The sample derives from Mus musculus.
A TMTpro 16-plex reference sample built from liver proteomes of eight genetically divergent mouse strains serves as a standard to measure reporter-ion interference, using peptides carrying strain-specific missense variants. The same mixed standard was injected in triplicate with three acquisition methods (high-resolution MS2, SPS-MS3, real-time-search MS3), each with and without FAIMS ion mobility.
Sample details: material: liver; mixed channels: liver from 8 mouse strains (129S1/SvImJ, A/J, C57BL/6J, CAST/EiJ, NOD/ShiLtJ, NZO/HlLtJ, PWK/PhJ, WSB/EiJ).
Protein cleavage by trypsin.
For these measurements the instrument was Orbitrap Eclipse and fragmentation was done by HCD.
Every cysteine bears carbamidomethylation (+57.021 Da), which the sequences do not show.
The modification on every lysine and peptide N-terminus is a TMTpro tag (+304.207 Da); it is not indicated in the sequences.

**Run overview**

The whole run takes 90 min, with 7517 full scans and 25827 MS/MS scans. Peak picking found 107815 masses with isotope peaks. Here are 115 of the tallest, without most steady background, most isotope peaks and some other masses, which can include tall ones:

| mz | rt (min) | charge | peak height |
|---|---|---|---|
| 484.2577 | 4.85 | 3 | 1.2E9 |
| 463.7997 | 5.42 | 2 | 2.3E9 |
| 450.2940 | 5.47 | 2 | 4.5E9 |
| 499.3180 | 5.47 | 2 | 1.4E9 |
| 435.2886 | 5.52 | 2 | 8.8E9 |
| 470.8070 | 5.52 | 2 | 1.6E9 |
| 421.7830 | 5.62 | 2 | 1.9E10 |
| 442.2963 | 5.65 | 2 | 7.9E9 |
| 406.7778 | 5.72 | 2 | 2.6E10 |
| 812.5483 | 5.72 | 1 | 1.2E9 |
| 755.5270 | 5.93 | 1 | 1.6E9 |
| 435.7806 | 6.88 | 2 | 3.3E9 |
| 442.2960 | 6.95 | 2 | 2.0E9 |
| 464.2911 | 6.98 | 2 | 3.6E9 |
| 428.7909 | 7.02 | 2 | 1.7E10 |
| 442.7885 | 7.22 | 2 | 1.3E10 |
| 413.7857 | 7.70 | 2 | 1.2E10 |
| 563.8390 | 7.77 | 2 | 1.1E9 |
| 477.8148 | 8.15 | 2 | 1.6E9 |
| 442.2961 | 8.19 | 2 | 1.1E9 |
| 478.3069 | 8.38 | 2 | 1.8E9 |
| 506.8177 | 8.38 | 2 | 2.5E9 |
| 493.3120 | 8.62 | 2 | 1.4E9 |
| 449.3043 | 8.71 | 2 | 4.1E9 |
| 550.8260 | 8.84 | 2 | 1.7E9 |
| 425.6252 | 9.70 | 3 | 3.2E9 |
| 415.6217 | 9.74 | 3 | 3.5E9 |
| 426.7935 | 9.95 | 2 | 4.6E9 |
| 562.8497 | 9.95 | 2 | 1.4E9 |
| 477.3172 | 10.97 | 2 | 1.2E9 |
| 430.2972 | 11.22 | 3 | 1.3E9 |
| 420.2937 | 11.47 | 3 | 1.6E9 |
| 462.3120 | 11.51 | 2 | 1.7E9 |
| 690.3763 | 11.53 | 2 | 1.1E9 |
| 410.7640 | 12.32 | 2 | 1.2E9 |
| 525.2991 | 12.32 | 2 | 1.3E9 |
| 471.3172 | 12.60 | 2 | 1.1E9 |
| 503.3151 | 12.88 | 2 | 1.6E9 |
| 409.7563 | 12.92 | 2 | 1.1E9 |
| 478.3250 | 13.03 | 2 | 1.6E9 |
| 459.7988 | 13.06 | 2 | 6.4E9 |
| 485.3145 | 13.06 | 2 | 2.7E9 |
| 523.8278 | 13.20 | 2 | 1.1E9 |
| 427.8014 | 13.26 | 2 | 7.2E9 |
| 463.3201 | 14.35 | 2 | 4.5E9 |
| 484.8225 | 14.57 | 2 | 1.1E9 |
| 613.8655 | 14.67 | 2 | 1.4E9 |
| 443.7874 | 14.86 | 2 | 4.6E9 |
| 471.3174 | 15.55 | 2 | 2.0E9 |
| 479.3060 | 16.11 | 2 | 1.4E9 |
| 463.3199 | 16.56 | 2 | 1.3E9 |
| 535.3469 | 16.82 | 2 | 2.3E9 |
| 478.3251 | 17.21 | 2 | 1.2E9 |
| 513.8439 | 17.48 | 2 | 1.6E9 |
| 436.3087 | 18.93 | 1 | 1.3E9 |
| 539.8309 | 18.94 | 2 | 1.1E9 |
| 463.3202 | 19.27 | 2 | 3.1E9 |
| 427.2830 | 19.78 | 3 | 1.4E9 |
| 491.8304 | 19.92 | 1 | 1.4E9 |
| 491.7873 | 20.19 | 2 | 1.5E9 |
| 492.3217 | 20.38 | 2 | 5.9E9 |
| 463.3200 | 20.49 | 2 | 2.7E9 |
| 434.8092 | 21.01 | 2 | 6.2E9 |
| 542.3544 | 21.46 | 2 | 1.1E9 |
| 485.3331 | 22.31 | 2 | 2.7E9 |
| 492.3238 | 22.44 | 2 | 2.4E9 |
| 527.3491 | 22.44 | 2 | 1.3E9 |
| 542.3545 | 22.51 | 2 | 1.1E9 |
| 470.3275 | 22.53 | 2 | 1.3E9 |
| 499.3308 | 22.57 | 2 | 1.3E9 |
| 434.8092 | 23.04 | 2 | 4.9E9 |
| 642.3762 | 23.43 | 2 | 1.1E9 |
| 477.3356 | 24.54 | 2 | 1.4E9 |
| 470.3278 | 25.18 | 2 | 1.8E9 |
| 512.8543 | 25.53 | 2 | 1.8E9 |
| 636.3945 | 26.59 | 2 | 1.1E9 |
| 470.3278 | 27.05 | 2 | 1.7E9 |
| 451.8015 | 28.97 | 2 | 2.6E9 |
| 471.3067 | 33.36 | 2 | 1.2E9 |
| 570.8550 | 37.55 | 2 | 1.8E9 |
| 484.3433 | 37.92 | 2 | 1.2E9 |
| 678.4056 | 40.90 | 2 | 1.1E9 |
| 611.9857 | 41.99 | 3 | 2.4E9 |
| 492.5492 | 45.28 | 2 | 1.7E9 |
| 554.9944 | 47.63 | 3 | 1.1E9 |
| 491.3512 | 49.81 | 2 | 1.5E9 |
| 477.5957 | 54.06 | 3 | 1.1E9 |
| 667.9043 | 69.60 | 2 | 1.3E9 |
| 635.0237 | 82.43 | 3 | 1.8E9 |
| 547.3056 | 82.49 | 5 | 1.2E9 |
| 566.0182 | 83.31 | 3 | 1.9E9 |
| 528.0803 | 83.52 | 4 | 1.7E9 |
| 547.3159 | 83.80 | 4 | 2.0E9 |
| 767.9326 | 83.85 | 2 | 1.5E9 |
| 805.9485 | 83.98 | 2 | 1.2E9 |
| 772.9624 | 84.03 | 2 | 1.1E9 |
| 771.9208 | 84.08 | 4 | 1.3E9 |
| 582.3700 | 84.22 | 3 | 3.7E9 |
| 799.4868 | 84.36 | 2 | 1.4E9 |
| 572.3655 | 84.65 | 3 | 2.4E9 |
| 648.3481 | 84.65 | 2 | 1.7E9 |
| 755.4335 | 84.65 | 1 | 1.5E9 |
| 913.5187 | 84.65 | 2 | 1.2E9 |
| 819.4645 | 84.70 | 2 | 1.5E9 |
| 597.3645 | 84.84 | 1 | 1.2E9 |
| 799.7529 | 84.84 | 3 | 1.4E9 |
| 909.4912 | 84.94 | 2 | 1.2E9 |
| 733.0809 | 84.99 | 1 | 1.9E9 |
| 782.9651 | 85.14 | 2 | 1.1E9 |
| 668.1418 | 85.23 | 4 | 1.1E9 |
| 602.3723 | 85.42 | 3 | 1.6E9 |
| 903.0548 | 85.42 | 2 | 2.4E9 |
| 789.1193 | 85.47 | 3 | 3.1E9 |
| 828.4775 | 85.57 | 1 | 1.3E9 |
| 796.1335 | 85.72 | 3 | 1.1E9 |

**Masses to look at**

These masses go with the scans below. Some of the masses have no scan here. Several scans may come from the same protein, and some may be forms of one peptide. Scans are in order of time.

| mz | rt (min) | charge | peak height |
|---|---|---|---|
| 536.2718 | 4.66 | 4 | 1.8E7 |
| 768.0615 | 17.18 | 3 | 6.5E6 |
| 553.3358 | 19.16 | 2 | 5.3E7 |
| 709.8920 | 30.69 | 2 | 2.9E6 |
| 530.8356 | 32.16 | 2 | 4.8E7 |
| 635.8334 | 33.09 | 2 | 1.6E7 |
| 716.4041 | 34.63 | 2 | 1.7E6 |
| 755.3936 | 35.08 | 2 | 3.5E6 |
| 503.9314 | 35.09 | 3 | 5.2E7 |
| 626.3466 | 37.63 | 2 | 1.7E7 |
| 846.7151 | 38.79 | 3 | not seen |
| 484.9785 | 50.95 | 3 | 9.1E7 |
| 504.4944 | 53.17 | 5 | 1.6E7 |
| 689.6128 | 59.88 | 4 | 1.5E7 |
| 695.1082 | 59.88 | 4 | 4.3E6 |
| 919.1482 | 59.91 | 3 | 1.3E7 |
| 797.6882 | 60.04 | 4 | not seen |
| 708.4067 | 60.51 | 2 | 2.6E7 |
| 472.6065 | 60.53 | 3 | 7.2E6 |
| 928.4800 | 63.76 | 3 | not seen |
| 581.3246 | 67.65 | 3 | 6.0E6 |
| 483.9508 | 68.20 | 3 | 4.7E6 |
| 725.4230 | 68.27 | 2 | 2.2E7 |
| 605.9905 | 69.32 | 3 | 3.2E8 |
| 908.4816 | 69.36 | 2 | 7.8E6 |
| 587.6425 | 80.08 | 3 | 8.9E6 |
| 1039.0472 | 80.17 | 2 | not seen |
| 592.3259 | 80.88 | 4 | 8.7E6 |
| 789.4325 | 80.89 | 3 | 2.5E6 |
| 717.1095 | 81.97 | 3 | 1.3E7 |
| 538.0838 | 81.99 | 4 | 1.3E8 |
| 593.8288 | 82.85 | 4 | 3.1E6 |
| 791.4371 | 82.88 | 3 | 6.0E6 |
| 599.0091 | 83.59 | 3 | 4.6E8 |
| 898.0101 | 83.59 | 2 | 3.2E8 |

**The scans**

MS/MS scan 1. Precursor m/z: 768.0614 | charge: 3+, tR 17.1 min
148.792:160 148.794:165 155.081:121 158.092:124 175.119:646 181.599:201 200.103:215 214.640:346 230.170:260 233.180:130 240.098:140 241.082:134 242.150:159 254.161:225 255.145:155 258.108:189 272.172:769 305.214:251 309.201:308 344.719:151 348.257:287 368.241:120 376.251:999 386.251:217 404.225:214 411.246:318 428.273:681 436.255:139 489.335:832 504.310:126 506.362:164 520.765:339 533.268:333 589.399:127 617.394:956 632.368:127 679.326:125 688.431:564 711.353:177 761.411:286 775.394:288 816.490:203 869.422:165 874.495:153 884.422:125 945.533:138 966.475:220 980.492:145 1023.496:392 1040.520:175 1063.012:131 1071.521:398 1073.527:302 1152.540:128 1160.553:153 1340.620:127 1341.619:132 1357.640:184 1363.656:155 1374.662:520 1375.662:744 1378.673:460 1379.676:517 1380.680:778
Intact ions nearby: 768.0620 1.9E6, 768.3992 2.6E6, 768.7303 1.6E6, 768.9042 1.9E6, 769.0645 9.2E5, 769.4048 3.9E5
First choice: ALQAQESTEGPGTGQDRPR, 99%
Source protein: Sterol 26-hydroxylase, mitochondrial (Cyp27a1, Q9DBG1)
Peak labels:
175.12 → y1
272.17 → y2
428.27 → y3
214.64 → y3++
1040.52 → y10
520.77 → y10++
1357.64 → y13
679.33 → y13++
376.25 → b1
489.34 → b2
617.39 → b3
688.43 → b4
816.49 → b5
945.53 → b6
158.09 → y1-NH3
254.16 → y2-H2O
255.15 → y2-NH3
411.25 → y3-NH3
711.35 → y6-NH3
869.42 → y8-NH3
966.48 → y9-NH3
1023.50 → y10-NH3
1152.54 → y11-NH3
1340.62 → y13-NH3
348.26 → a1
589.40 → a3
155.08 → int. GP
200.10 → int. QA
240.10 → int. QE-H2O
242.15 → int. LQ
258.11 → int. QE
305.21 → tag ion
1341.62 → y13-NH3 isotope

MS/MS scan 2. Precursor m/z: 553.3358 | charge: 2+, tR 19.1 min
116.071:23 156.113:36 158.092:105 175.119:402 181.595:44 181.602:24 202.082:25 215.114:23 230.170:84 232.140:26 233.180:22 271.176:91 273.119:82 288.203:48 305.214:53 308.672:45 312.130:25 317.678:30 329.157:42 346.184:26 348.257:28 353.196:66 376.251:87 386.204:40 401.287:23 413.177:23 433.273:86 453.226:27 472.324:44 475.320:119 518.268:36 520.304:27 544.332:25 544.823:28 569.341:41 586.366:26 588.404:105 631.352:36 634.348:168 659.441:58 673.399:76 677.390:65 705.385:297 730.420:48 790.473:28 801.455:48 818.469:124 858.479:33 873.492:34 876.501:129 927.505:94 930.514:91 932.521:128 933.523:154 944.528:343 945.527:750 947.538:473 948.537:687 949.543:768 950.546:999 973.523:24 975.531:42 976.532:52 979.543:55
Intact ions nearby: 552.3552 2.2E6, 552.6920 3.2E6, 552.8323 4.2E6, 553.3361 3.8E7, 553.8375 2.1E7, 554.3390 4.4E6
First choice: AVLATNGR, 99%
Source protein: NADPH-dependent 3-keto-steroid reductase Hsd3b5 (Hsd3b5, Q61694)
Peak labels:
175.12 → y1
232.14 → y2
346.18 → y3
518.27 → y5
631.35 → y6
730.42 → y7
376.25 → b1
475.32 → b2
588.40 → b3
659.44 → b4
158.09 → y1-NH3
215.11 → y2-NH3
329.16 → y3-NH3
348.26 → a1
544.33 → parent-H2O++
544.82 → parent-NH3++
305.21 → tag ion

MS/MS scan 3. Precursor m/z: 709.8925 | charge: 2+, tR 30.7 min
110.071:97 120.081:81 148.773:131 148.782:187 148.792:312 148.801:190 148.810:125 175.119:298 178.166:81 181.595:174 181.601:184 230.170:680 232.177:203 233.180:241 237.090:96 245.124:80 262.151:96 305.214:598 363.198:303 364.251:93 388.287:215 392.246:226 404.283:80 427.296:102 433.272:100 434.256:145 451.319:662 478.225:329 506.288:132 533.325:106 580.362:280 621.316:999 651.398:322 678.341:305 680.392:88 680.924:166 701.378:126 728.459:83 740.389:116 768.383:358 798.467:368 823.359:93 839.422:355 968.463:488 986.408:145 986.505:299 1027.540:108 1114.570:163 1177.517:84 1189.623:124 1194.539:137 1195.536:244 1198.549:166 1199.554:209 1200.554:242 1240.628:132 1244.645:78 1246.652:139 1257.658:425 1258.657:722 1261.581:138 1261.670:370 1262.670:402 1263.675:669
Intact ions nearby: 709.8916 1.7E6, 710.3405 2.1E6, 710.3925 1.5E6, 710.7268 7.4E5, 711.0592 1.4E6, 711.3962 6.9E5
First choice: SNDFAEK, 99%
Source protein: Lysocardiolipin acyltransferase 1 (Lclat1, Q3UN02)
Peak labels:
451.32 → y1
580.36 → y2
651.40 → y3
798.47 → y4
1027.54 → y6
392.25 → b1
506.29 → b2
621.32 → b3
768.38 → b4
839.42 → b5
968.46 → b6
364.25 → a1
740.39 → a4
701.38 → parent-NH3++
120.08 → immonium F
305.21 → tag ion

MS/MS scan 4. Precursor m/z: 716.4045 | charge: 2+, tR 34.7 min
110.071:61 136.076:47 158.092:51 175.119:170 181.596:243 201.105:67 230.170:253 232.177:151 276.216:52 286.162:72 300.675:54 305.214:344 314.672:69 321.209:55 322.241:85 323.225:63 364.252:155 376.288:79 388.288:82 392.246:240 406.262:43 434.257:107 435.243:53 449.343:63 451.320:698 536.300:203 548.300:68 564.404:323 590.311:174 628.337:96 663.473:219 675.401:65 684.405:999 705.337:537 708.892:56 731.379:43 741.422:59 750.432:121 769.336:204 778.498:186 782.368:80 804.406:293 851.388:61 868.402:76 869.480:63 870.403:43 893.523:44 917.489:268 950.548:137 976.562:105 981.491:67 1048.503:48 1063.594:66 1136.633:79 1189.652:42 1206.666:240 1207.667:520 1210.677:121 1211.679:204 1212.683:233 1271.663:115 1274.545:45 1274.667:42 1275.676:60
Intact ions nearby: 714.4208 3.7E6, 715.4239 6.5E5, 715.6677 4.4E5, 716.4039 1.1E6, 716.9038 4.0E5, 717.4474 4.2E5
First choice: SM[+15.9949]DDVIK, 99%
Source protein: Aldehyde dehydrogenase, cytosolic 1 (Aldh1a7, O35945)
Peak labels:
451.32 → y1
564.40 → y2
663.47 → y3
778.50 → y4
893.52 → y5
392.25 → b1
769.34 → b4
868.40 → b5
981.49 → b6
976.56 → y6-CH4SO
590.31 → b3-CH4SO
705.34 → b4-CH4SO
804.41 → b5-CH4SO
917.49 → b6-CH4SO
364.25 → a1
684.41 → parent-CH4SO++
305.21 → tag ion
Probable second peptide in the scan: SGSMDSPMSTENNSQLR/3 at m/z 715.67, with y1 175.12, b3 536.30, y6 731.38, b5 782.37, y9 1048.50

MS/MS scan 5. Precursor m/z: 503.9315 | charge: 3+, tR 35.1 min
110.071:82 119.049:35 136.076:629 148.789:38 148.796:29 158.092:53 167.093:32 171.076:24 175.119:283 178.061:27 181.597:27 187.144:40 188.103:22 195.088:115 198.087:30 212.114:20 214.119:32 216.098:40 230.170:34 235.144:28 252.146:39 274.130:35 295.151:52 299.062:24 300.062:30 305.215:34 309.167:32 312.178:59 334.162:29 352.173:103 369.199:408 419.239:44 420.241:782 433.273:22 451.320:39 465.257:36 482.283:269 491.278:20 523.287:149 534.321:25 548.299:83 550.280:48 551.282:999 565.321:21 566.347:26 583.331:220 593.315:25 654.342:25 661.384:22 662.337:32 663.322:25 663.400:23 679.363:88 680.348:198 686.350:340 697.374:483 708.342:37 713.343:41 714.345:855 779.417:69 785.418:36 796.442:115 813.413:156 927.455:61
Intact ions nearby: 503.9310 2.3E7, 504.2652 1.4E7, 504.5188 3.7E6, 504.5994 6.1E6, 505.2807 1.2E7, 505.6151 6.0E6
First choice: DMYVNTIGHR, 99%
Source protein: Enoyl-CoA delta isomerase 1, mitochondrial (Eci1, P42125)
Peak labels:
175.12 → y1
312.18 → y2
369.20 → y3
482.28 → y4
583.33 → y5
697.37 → y6
796.44 → y7
420.24 → b1
551.28 → b2
714.35 → b3
813.41 → b4
927.46 → b5
158.09 → y1-NH3
295.15 → y2-NH3
352.17 → y3-NH3
465.26 → y4-NH3
565.32 → y5-H2O
679.36 → y6-H2O
680.35 → y6-NH3
779.42 → y7-NH3
523.29 → a2
686.35 → a3
785.42 → a4
167.09 → int. GH-CO
188.10 → int. NT-CO
195.09 → int. GH
198.09 → int. NT-H2O
214.12 → int. VN
216.10 → int. NT
110.07 → immonium H
136.08 → immonium Y
305.22 → tag ion

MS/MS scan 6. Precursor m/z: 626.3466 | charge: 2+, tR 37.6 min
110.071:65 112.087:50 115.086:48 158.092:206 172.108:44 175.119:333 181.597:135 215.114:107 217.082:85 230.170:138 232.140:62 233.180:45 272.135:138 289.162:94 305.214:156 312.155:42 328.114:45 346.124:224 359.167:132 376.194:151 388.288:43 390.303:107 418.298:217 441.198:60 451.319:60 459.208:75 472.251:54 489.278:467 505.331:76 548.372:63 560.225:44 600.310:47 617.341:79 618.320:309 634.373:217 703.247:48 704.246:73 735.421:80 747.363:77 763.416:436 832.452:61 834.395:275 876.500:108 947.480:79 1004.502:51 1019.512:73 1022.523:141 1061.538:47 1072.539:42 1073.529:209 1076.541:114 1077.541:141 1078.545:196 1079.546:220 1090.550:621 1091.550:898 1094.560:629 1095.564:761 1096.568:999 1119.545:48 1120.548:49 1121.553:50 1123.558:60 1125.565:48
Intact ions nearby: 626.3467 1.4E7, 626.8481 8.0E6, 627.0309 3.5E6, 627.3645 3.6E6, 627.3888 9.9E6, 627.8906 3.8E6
First choice: LSEELSGGR, 99%
Source protein: Actin-related protein 3 (Actr3, Q99JY9)
Peak labels:
175.12 → y1
232.14 → y2
289.16 → y3
376.19 → y4
489.28 → y5
618.32 → y6
747.36 → y7
834.40 → y8
418.30 → b1
505.33 → b2
634.37 → b3
763.42 → b4
876.50 → b5
158.09 → y1-NH3
215.11 → y2-NH3
272.14 → y3-NH3
359.17 → y4-NH3
472.25 → y5-NH3
600.31 → y6-H2O
390.30 → a1
735.42 → a4
617.34 → parent-H2O++
328.11 → int. SEE-H2O
346.12 → int. SEE
459.21 → int. SEEL
112.09 → immonium R-NH3
305.21 → tag ion

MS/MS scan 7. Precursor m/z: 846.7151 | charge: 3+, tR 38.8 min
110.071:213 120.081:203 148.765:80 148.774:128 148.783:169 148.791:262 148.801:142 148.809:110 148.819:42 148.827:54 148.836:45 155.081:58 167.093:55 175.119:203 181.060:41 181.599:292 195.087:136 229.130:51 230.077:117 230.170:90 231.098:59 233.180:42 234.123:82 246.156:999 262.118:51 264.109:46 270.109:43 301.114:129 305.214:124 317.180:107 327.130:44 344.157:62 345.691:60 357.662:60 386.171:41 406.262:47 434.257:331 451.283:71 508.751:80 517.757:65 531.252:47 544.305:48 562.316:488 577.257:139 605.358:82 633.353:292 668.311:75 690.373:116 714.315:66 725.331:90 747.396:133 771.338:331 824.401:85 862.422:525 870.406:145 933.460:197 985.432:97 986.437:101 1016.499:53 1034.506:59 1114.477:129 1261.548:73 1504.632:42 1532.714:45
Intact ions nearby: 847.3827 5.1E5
First choice: EQAGGDATENFEDVGHS[+27.9949]TDAR, 50%; or EQAGGDATENFEDVGHST[+27.9949]DAR, 35%
The fragments leave the site open.
Source protein: Cytochrome b5 (Cyb5a, P56395)
Peak labels, assuming the first:
175.12 → y1
246.16 → y2
577.26 → y5
714.32 → y6
357.66 → y6++
771.34 → y7
386.17 → y7++
870.41 → y8
985.43 → y9
1114.48 → y10
1261.55 → y11
1504.63 → y13
434.26 → b1
562.32 → b2
633.35 → b3
690.37 → b4
747.40 → b5
862.42 → b6
933.46 → b7
1034.51 → b8
229.13 → y2-NH3
344.16 → y3-NH3
544.31 → b2-H2O
1016.50 → b8-H2O
406.26 → a1
605.36 → a3
167.09 → int. GH-CO
195.09 → int. GH
230.08 → int. GGD
231.10 → int. TE
234.12 → int. NF-CO
262.12 → int. NF
301.11 → int. AGGD
110.07 → immonium H
120.08 → immonium F
305.21 → tag ion
986.44 → y9 isotope

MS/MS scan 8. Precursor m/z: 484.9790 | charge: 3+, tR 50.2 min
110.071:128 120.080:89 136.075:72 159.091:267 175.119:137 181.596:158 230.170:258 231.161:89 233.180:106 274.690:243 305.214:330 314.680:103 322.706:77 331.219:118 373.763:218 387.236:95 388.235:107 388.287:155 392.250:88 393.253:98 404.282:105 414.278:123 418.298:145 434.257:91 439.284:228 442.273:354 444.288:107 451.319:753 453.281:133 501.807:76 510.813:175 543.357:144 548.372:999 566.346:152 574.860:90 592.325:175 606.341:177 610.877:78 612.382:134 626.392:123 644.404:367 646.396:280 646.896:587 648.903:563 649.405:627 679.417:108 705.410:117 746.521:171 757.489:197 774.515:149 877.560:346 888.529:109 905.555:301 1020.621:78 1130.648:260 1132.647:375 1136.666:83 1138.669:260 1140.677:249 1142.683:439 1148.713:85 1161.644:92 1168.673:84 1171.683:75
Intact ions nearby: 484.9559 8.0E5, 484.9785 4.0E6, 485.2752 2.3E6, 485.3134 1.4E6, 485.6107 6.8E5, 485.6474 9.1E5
First choice: RVTIMPK, 99%
Source protein: Histone H3.3 (H3-3a, P84244) (or a close relative)
Peak labels:
451.32 → y1
548.37 → y2
274.69 → y2++
679.42 → y3
231.16 → b1++
331.22 → b3++
774.52 → b4
905.56 → b5
453.28 → b5++
501.81 → b6++
388.24 → y4-NH3++
543.36 → b2-NH3
644.40 → b3-NH3
322.71 → b3-NH3++
757.49 → b4-NH3
888.53 → b5-NH3
746.52 → a4
877.56 → a5
305.21 → tag ion

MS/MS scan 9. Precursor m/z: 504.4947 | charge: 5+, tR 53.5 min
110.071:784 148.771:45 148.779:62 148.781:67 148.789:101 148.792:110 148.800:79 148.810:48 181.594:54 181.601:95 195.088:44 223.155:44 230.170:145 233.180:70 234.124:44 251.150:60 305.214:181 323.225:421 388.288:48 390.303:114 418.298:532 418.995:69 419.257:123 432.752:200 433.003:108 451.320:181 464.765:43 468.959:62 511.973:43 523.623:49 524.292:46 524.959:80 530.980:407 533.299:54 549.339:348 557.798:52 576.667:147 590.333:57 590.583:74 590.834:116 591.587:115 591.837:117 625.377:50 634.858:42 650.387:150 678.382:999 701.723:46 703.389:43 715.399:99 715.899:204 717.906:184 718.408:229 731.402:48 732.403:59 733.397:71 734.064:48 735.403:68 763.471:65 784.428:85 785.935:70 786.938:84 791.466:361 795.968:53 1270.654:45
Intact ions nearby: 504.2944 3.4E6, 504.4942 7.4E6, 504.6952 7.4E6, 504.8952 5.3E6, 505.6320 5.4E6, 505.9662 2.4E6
First choice: no reliable match

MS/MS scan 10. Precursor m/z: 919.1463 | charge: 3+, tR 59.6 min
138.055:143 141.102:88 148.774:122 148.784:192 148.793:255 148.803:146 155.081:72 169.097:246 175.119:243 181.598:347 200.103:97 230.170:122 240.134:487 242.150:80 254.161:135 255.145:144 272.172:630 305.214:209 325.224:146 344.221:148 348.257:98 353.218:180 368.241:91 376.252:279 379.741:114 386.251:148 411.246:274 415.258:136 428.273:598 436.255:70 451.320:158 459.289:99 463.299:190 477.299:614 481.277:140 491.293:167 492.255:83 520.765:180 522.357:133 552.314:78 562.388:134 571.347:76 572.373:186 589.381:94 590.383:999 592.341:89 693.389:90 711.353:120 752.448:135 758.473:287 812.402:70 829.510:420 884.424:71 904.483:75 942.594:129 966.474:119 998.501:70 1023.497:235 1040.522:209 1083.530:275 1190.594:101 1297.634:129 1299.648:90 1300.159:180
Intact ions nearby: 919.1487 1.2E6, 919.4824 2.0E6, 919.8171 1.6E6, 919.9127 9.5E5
Relative to scan 1, the neutral mass is about 453.25 Da heavier. The peaks in common include scan 1's b1, y1, y2, y3, y10 and y10++. Moved by the same mass: that scan's b2 to 942.59 (b7 here).
First choice: ATIPAALQAQESTEGPGTGQDRPR, 90%
Source protein: Sterol 26-hydroxylase, mitochondrial (Cyp27a1, Q9DBG1)
Peak labels:
175.12 → y1
272.17 → y2
428.27 → y3
492.26 → y9++
1040.52 → y10
520.77 → y10++
1083.53 → y21++
1190.59 → y23++
376.25 → b1
477.30 → b2
590.38 → b3
758.47 → b5
829.51 → b6
942.59 → b7
254.16 → y2-H2O
255.15 → y2-NH3
411.25 → y3-NH3
711.35 → y6-NH3
812.40 → y7-NH3
966.47 → y9-NH3
1023.50 → y10-NH3
459.29 → b2-H2O
572.37 → b3-H2O
348.26 → a1
562.39 → a3
141.10 → int. PA-CO
155.08 → int. GP
169.10 → int. PA
200.10 → int. QA
240.13 → int. PAA
242.15 → int. LQ
353.22 → int. IPAA
481.28 → int. PAALQ
552.31 → int. PAALQA
305.21 → tag ion

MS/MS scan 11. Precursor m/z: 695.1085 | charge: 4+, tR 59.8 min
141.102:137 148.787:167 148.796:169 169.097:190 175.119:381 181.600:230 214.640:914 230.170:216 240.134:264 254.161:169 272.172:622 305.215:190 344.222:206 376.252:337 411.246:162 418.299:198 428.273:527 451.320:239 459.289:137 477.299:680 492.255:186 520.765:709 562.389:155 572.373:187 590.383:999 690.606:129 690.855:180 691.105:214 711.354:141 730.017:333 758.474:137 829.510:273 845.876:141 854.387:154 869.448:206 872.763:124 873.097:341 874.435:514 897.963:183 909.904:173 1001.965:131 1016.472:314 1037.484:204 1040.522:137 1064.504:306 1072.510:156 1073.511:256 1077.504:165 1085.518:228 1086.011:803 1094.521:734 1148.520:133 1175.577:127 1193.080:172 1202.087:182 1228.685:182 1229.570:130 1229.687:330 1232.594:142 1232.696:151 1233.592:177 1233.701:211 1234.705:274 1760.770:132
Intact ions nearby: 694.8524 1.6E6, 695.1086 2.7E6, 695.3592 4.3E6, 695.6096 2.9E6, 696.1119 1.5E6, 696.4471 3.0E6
First choice: ATIPAALQAQESTEGPGTGQDRPR plus a sodium ion in place of a proton (+21.982 Da), site not determined, 40%
Source protein: Sterol 26-hydroxylase, mitochondrial (Cyp27a1, Q9DBG1), if the peptide is right
Peak labels:
175.12 → y1
272.17 → y2
428.27 → y3
214.64 → y3++
492.26 → y9++
1040.52 → y10
520.77 → y10++
854.39 → y16++
1094.52 → y21++
730.02 → y21+++
376.25 → b1
477.30 → b2
590.38 → b3
758.47 → b5
829.51 → b6
254.16 → y2-H2O
411.25 → y3-NH3
711.35 → y6-NH3
845.88 → y16-NH3++
909.90 → y17-NH3++
1001.97 → y19-NH3++
1037.48 → y20-NH3++
1085.52 → y21-H2O++
1086.01 → y21-NH3++
1193.08 → y23-NH3++
459.29 → b2-H2O
572.37 → b3-H2O
562.39 → a3
690.61 → parent-H2O++++
690.86 → parent-NH3++++
141.10 → int. PA-CO
169.10 → int. PA
240.13 → int. PAA
305.22 → tag ion
691.11 → parent-NH3++++ isotope

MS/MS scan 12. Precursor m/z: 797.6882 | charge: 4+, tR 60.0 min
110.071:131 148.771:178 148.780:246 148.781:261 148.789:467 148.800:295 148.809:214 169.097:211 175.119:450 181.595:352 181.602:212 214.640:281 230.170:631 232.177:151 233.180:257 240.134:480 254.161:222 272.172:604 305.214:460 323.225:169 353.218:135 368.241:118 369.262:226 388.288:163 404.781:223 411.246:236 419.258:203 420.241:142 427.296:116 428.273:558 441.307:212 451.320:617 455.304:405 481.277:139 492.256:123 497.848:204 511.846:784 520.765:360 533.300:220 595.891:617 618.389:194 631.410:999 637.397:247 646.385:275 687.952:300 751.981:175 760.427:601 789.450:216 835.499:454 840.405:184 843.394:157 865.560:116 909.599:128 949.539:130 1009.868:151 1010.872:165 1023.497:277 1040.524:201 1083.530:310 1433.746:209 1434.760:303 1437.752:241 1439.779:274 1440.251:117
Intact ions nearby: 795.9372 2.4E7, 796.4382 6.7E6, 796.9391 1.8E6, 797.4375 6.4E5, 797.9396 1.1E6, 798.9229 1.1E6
Against scan 10, the neutral mass is about 432.31 Da heavier. The peaks in common include that scan's y1, y2, y3, y9++, y10, y10++ and y21++. Moved by the same mass: that scan's b2 to 909.60 (b3 here).
First choice: KATIPAALQAQESTEGPGTGQDRPR, 99%
Source protein: Sterol 26-hydroxylase, mitochondrial (Cyp27a1, Q9DBG1)
Peak labels:
175.12 → y1
272.17 → y2
428.27 → y3
214.64 → y3++
492.26 → y9++
1040.52 → y10
520.77 → y10++
843.39 → y16++
1083.53 → y21++
369.26 → b1++
404.78 → b2++
909.60 → b3
455.30 → b3++
511.85 → b4++
595.89 → b6++
631.41 → b7++
687.95 → b8++
751.98 → b9++
254.16 → y2-H2O
411.25 → y3-NH3
1023.50 → y10-NH3
169.10 → int. PA
240.13 → int. PAA
353.22 → int. IPAA
481.28 → int. PAALQ
305.21 → tag ion

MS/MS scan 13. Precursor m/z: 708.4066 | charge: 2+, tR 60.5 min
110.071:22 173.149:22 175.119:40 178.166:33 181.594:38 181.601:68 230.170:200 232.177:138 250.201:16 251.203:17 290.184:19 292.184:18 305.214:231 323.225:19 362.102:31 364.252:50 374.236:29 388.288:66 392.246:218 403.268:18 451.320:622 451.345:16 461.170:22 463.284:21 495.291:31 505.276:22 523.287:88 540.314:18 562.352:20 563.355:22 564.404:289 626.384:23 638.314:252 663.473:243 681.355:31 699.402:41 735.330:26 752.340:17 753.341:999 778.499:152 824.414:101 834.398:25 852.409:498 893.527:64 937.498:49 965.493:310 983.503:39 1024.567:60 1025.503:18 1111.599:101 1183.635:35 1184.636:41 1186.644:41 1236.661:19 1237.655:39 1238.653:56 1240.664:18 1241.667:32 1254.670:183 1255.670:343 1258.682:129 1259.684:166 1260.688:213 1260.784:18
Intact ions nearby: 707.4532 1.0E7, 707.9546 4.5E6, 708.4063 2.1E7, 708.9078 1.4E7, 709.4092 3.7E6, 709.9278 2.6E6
Relative to scan 4, this peptide measures about 16.00 Da lighter. Shared peaks include that scan's b1, y1, y2, y3, y4 and y5. Shifted by that mass: that scan's b4 to 753.34, b5 to 852.41, b6 to 965.49.
First choice: SMDDVIK, 99%
Source protein: Aldehyde dehydrogenase, cytosolic 1 (Aldh1a7, O35945)
Peak labels:
451.32 → y1
564.40 → y2
663.47 → y3
778.50 → y4
893.53 → y5
1024.57 → y6
392.25 → b1
523.29 → b2
638.31 → b3
753.34 → b4
852.41 → b5
965.49 → b6
505.28 → b2-H2O
735.33 → b4-H2O
834.40 → b5-H2O
364.25 → a1
495.29 → a2
824.41 → a5
937.50 → a6
699.40 → parent-H2O++
362.10 → int. MDD
461.17 → int. MDDV
305.21 → tag ion

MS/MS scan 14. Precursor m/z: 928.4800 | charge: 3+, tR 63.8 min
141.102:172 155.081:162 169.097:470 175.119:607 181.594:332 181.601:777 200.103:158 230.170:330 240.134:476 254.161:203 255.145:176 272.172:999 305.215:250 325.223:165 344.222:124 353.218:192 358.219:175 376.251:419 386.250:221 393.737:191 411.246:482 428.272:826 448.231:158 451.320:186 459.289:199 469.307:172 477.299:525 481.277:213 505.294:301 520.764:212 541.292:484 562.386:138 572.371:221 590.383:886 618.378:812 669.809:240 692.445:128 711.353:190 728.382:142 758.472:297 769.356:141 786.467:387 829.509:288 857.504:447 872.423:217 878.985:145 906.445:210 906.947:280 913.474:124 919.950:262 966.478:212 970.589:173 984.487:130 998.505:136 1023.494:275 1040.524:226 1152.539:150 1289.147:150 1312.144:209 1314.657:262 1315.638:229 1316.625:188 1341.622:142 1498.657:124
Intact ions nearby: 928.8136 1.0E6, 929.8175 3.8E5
First choice: not identified

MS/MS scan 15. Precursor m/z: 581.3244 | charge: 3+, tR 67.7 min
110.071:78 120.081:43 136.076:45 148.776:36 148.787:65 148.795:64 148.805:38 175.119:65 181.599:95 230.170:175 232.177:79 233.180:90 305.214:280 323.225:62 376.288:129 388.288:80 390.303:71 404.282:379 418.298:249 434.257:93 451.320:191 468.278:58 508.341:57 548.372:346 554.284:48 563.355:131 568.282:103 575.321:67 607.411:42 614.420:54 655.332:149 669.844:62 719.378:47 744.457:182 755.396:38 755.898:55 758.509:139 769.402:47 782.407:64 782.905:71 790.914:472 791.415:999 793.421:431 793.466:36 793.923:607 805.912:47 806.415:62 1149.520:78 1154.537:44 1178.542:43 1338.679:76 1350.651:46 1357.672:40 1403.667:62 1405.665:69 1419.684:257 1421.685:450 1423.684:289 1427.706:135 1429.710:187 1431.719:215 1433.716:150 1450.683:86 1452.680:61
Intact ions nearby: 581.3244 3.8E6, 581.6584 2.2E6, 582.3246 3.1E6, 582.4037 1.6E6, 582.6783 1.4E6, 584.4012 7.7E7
First choice: VSFTGSTEVGK plus a sodium ion in place of a proton (+21.982 Da), site not determined, 35%
Source protein: Aldehyde dehydrogenase, cytosolic 1 (Aldh1a7, O35945), if the peptide is right
Peak labels:
451.32 → y1
508.34 → y2
607.41 → y3
1338.68 → y10
669.84 → y10++
404.28 → b1
376.29 → a1
575.32 → parent-H2O+++
120.08 → immonium F
305.21 → tag ion

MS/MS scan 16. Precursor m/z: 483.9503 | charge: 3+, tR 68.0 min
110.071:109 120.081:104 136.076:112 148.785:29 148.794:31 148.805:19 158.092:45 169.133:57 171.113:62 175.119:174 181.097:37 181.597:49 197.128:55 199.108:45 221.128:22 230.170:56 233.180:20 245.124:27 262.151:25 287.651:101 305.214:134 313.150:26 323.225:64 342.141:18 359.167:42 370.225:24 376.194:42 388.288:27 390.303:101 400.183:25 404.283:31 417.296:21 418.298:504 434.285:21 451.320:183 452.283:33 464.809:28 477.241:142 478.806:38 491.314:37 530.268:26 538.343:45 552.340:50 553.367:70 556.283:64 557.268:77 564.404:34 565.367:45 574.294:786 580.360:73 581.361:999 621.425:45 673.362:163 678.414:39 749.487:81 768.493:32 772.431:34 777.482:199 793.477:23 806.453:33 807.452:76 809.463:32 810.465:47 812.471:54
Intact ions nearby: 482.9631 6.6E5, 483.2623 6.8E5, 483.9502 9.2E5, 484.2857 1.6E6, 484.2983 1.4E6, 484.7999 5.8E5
First choice: LYPVVPTNSR, 99%
Source protein: Sterol 26-hydroxylase, mitochondrial (Cyp27a1, Q9DBG1)
Peak labels:
175.12 → y1
262.15 → y2
376.19 → y3
477.24 → y4
574.29 → y5
287.65 → y5++
673.36 → y6
772.43 → y7
418.30 → b1
581.36 → b2
678.41 → b3
777.48 → b4
158.09 → y1-NH3
245.12 → y2-NH3
359.17 → y3-NH3
556.28 → y5-H2O
557.27 → y5-NH3
390.30 → a1
553.37 → a2
749.49 → a4
169.13 → int. PV-CO
171.11 → int. PT-CO
181.10 → int. PT-H2O
197.13 → int. PV
199.11 → int. PT
313.15 → int. PTN
400.18 → int. PTNS
136.08 → immonium Y
305.21 → tag ion

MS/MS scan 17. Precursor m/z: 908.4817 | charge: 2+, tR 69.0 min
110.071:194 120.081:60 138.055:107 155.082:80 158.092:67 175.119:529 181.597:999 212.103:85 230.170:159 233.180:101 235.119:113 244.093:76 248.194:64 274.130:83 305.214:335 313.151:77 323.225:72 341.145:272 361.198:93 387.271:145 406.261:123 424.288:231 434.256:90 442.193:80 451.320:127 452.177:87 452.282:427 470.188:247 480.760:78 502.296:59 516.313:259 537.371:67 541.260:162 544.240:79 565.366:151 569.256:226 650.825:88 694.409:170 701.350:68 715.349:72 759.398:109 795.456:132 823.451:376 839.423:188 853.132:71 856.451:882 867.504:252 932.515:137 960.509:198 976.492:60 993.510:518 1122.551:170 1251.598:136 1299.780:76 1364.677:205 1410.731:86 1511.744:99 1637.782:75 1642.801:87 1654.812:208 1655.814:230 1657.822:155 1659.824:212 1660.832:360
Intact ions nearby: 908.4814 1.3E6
First choice: FLEEHPGGEEVLR, 99%
Source protein: Cytochrome b5 (Cyb5a, P56395)
Peak labels:
175.12 → y1
387.27 → y3
516.31 → y4
759.40 → y7
856.45 → y8
993.51 → y9
1122.55 → y10
1251.60 → y11
1364.68 → y12
452.28 → b1
565.37 → b2
694.41 → b3
823.45 → b4
960.51 → b5
650.83 → b9++
715.35 → b10++
158.09 → y1-NH3
839.42 → y8-NH3
976.49 → y9-NH3
424.29 → a1
537.37 → a2
795.46 → a4
932.52 → a5
155.08 → int. PG
212.10 → int. PGG
235.12 → int. HP
244.09 → int. GGE
341.15 → int. PGGE
470.19 → int. PGGEE
569.26 → int. PGGEEV
110.07 → immonium H
120.08 → immonium F
305.21 → tag ion

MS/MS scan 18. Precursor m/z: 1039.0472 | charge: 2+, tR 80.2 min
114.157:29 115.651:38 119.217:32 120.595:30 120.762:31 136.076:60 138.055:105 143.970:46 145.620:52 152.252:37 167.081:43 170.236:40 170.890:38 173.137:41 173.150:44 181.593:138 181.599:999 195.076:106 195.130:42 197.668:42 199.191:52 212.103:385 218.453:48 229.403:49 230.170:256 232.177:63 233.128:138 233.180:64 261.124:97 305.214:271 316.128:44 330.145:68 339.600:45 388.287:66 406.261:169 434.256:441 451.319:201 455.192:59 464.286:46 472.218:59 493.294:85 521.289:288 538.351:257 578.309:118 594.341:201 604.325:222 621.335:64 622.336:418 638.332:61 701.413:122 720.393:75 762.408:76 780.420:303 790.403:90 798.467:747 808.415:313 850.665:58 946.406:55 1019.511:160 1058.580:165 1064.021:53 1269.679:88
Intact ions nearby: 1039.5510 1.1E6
First choice: ESTWPNPYPYSK, 99%
Source protein: NADPH-dependent 3-keto-steroid reductase Hsd3b5 (Hsd3b5, Q61694)
Peak labels:
451.32 → y1
538.35 → y2
701.41 → y3
798.47 → y4
1058.58 → y6
1269.68 → y8
434.26 → b1
521.29 → b2
622.34 → b3
808.42 → b4
1019.51 → b6
578.31 → y7-NH3++
604.33 → b3-H2O
790.40 → b4-H2O
406.26 → a1
493.29 → a2
594.34 → a3
780.42 → a4
212.10 → int. PN
233.13 → int. PY-CO
261.12 → int. PY
472.22 → int. STWP
136.08 → immonium Y
305.21 → tag ion

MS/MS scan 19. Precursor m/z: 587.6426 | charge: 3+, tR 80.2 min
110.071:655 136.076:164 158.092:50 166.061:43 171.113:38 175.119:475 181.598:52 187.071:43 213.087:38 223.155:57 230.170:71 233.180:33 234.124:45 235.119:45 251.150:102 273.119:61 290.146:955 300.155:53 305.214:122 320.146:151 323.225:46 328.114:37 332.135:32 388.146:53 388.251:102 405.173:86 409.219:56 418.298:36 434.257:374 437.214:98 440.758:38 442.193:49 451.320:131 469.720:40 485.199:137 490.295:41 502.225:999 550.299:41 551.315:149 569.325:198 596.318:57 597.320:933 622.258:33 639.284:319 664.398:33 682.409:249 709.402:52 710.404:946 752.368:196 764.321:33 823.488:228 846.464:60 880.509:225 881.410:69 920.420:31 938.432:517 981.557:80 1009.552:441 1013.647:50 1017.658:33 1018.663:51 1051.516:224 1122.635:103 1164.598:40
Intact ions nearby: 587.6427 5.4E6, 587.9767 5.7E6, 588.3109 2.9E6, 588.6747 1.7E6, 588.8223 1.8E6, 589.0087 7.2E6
First choice: T[+27.9949]YIIGELHPDDR, 90%
Source protein: Cytochrome b5 (Cyb5a, P56395)
Peak labels:
175.12 → y1
290.15 → y2
405.17 → y3
502.23 → y4
639.28 → y5
320.15 → y5++
752.37 → y6
881.41 → y7
938.43 → y8
469.72 → y8++
1051.52 → y9
1164.60 → y10
434.26 → b1
597.32 → b2
710.40 → b3
823.49 → b4
880.51 → b5
1009.55 → b6
1122.64 → b7
158.09 → y1-NH3
273.12 → y2-NH3
388.15 → y3-NH3
485.20 → y4-NH3
622.26 → y5-NH3
920.42 → y8-H2O
569.33 → a2
682.41 → a3
981.56 → a6
171.11 → int. IG
187.07 → int. GE
213.09 → int. PD
223.16 → int. LH-CO
235.12 → int. HP
251.15 → int. LH
300.16 → int. IGE
328.11 → int. PDD
437.21 → int. GELH
110.07 → immonium H
136.08 → immonium Y
305.21 → tag ion

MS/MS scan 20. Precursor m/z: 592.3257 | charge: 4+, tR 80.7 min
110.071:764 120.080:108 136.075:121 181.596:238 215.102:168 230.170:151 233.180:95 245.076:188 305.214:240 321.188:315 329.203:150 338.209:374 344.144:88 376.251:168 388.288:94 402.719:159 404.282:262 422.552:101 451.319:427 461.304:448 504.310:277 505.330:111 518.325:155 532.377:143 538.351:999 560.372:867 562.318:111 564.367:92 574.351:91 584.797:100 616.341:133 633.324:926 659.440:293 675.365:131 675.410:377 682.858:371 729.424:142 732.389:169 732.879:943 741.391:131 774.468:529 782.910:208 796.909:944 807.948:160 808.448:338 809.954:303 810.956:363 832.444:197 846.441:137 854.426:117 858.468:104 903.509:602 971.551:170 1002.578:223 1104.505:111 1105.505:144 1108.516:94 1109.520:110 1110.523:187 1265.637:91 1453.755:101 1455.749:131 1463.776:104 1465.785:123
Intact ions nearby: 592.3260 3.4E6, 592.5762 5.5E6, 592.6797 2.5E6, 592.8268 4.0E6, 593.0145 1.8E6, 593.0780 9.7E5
First choice: VGVVDEVVPEDQVHSK, carrying a sodium ion in place of a proton (+21.982 Da) at an undetermined site, 90%
Source protein: Enoyl-CoA delta isomerase 1, mitochondrial (Eci1, P42125)
Peak labels:
451.32 → y1
538.35 → y2
675.41 → y3
338.21 → y3++
584.80 → y7++
1265.64 → y8
633.32 → y8++
422.55 → y8+++
682.86 → y9++
1463.78 → y10
732.39 → y10++
796.91 → y11++
854.43 → y12++
404.28 → b1
461.30 → b2
560.37 → b3
659.44 → b4
774.47 → b5
903.51 → b6
1002.58 → b7
329.20 → y3-H2O++
532.38 → a3
215.10 → int. VD
245.08 → int. DE
344.14 → int. VDE
110.07 → immonium H
305.21 → tag ion

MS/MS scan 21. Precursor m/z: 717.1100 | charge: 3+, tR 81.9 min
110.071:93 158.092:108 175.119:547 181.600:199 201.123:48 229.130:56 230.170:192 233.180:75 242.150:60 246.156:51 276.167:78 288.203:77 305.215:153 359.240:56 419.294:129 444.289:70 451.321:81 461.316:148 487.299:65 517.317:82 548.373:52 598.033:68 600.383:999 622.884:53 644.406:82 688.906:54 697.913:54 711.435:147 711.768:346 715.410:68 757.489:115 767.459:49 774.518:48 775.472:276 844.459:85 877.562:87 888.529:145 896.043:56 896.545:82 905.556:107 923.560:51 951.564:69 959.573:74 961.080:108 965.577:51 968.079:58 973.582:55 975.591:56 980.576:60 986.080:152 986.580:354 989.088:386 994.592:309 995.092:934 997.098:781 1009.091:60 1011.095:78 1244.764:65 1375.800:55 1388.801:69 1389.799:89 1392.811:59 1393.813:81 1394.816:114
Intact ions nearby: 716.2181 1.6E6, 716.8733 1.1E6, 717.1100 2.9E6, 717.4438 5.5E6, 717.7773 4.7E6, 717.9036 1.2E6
Compared with scan 8, this peptide measures about 696.39 Da heavier. The peaks in common include that scan's b4 and b5. Shifted by that mass, divided by the ion's charge: that scan's y2 to 1244.76 (y8 here), y2++ to 622.88 (y8++ here), y3 to 1375.80 (y9 here).
First choice: RVTIMPKDIQLAR, 99%
Source protein: Histone H3.3 (H3-3a, P84244) (or a close relative)
Peak labels:
175.12 → y1
246.16 → y2
359.24 → y3
487.30 → y4
600.38 → y5
715.41 → y6
1244.76 → y8
622.88 → y8++
1375.80 → y9
461.32 → b1
774.52 → b4
905.56 → b5
775.47 → b8++
896.04 → b10++
158.09 → y1-NH3
229.13 → y2-NH3
644.41 → b3-NH3
757.49 → b4-NH3
888.53 → b5-NH3
877.56 → a5
711.44 → parent-NH3+++
305.22 → tag ion
711.77 → parent-NH3+++ isotope
896.55 → b10++ isotope

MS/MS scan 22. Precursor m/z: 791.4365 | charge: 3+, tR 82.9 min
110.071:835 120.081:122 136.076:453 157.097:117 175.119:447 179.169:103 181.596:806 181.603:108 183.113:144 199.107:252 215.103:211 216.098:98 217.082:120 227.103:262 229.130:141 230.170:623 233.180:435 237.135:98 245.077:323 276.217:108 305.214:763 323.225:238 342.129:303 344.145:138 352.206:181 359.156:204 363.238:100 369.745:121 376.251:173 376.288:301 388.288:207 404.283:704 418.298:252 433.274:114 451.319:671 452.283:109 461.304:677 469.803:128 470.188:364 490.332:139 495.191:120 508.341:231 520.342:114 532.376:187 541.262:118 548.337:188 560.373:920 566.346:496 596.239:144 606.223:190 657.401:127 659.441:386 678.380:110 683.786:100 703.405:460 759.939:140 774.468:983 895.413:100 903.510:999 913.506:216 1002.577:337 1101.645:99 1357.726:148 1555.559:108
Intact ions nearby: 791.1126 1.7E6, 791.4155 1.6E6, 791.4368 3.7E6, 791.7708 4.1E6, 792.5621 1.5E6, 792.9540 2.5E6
Relative to scan 20, the neutral mass is about 6.01 Da heavier. The peaks in common include that scan's b1, b2, b3, b4, b5, b6, b7 and y1.
First choice: VGVVDEVVPEDQVHS[+27.9949]K, 90%
Source protein: Enoyl-CoA delta isomerase 1, mitochondrial (Eci1, P42125)
Peak labels:
451.32 → y1
566.35 → y2
703.41 → y3
352.21 → y3++
404.28 → b1
461.30 → b2
560.37 → b3
659.44 → b4
774.47 → b5
903.51 → b6
1002.58 → b7
1101.65 → b8
548.34 → y2-H2O
913.51 → y5-NH3
376.29 → a1
532.38 → a3
157.10 → int. GV
199.11 → int. PE-CO
215.10 → int. VD
217.08 → int. DE-CO
227.10 → int. PE
237.14 → int. VH
245.08 → int. DE
342.13 → int. PED
344.15 → int. VDE
470.19 → int. PEDQ
110.07 → immonium H
305.21 → tag ion

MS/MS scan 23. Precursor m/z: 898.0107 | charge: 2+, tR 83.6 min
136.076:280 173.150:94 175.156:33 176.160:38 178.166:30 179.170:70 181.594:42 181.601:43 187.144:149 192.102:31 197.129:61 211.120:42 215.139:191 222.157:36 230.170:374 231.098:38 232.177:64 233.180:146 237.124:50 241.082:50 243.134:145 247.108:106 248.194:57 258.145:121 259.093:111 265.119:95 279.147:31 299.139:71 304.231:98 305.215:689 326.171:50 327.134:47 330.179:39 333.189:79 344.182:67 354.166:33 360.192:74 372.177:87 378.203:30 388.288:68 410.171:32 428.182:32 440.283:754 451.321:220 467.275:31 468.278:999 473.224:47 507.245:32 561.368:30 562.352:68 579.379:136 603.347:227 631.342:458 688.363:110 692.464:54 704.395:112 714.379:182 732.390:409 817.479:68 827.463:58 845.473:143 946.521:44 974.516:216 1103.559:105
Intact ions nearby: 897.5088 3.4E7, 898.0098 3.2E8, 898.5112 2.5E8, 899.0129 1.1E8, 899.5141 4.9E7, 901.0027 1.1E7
First choice: YYTLEEIQK, 99%
Source protein: Cytochrome b5 (Cyb5a, P56395)
Peak labels:
451.32 → y1
579.38 → y2
692.46 → y3
468.28 → b1
631.34 → b2
732.39 → b3
845.47 → b4
974.52 → b5
1103.56 → b6
561.37 → y2-H2O
562.35 → y2-NH3
714.38 → b3-H2O
827.46 → b4-H2O
440.28 → a1
603.35 → a2
704.40 → a3
817.48 → a4
946.52 → a5
187.14 → int. TL-CO
197.13 → int. TL-H2O
215.14 → int. TL
231.10 → int. EE-CO
237.12 → int. YT-CO
241.08 → int. EE-H2O
243.13 → int. LE
247.11 → int. YT-H2O
259.09 → int. EE
265.12 → int. YT
326.17 → int. TLE-H2O
344.18 → int. TLE
354.17 → int. LEE-H2O
360.19 → int. YTL-H2O
372.18 → int. LEE
378.20 → int. YTL
473.22 → int. TLEE
507.25 → int. YTLE
136.08 → immonium Y
305.22 → tag ion

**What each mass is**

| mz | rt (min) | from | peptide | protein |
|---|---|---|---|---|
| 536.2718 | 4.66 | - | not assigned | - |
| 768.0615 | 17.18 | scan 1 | ALQAQESTEGPGTGQDRPR | Cyp27a1 |
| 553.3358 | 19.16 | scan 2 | AVLATNGR | Hsd3b5 |
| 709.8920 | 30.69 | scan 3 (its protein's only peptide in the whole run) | SNDFAEK | Lclat1 (rests on one peptide) |
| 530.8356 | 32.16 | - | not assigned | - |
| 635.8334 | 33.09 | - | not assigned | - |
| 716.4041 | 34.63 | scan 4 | SM[+15.9949]DDVIK | Aldh1a7 |
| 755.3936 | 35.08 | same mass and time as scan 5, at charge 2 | DMYVNTIGHR | Eci1 |
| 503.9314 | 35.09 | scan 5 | DMYVNTIGHR | Eci1 |
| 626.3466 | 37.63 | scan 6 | LSEELSGGR | Actr3 |
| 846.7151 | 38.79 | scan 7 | EQAGGDATENFEDVGHS[+27.9949]TDAR (site uncertain) | Cyb5a |
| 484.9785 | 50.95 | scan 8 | RVTIMPK | H3-3a (or a close relative) |
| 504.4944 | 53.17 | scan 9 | not assigned | - |
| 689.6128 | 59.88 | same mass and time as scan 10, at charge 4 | ATIPAALQAQESTEGPGTGQDRPR | Cyp27a1 |
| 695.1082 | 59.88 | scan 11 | ATIPAALQAQESTEGPGTGQDRPR, carrying a sodium ion in place of a proton (+21.982 Da) at an undetermined site (only a guess) | Cyp27a1, if the peptide is right |
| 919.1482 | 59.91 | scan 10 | ATIPAALQAQESTEGPGTGQDRPR | Cyp27a1 |
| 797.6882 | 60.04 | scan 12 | KATIPAALQAQESTEGPGTGQDRPR | Cyp27a1 |
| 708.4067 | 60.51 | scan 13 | SMDDVIK | Aldh1a7 |
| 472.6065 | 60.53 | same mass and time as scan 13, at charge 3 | SMDDVIK | Aldh1a7 |
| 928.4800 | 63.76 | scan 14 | not assigned | - |
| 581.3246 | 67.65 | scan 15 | VSFTGSTEVGK and a sodium ion in place of a proton (+21.982 Da), position not fixed by the fragments (only a guess) | Aldh1a7, if the peptide is right |
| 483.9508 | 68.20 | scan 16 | LYPVVPTNSR | Cyp27a1 |
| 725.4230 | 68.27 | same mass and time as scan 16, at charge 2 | LYPVVPTNSR | Cyp27a1 |
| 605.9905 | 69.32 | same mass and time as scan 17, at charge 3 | FLEEHPGGEEVLR | Cyb5a |
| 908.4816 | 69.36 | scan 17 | FLEEHPGGEEVLR | Cyb5a |
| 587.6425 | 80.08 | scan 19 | T[+27.9949]YIIGELHPDDR | Cyb5a |
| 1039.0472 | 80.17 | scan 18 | ESTWPNPYPYSK | Hsd3b5 |
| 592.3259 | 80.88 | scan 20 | VGVVDEVVPEDQVHSK + a sodium ion in place of a proton (+21.982 Da) (site open) | Eci1 |
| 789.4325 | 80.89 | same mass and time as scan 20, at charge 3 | VGVVDEVVPEDQVHSK + a sodium ion in place of a proton (+21.982 Da) (site open) | Eci1 |
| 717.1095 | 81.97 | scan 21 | RVTIMPKDIQLAR | H3-3a (or a close relative) |
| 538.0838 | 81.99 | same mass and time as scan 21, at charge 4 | RVTIMPKDIQLAR | H3-3a (or a close relative) |
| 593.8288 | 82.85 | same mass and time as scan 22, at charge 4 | VGVVDEVVPEDQVHS[+27.9949]K | Eci1 |
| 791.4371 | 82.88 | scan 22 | VGVVDEVVPEDQVHS[+27.9949]K | Eci1 |
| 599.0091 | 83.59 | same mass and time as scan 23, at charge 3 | YYTLEEIQK | Cyb5a |
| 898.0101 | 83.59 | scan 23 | YYTLEEIQK | Cyb5a |

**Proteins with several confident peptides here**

- Scans 1, 10, 12 and 16: 4 peptides of Sterol 26-hydroxylase, mitochondrial (Cyp27a1, Q9DBG1). These scans cover residues 31-55 and 398-407 of its 533 residues. Scan 11 may belong here too.
- Scans 2 and 18: 2 peptides of NADPH-dependent 3-keto-steroid reductase Hsd3b5 (Hsd3b5, Q61694). These scans cover residues 148-159 and 165-172 of its 373 residues.
- Scans 5, 20 and 22: 2 peptides of Enoyl-CoA delta isomerase 1, mitochondrial (Eci1, P42125). These scans cover residues 178-187 and 207-222 of its 289 residues.
- Scans 7, 17, 19 and 23: 4 peptides of Cytochrome b5 (Cyb5a, P56395). These scans cover residues 11-19, 40-73 and 78-89 of its 134 residues.
- Scans 8 and 21: 2 peptides of Histone H3.3 (H3-3a, P84244). These scans cover residues 117-129 of its 136 residues. Each could also come from a close relative.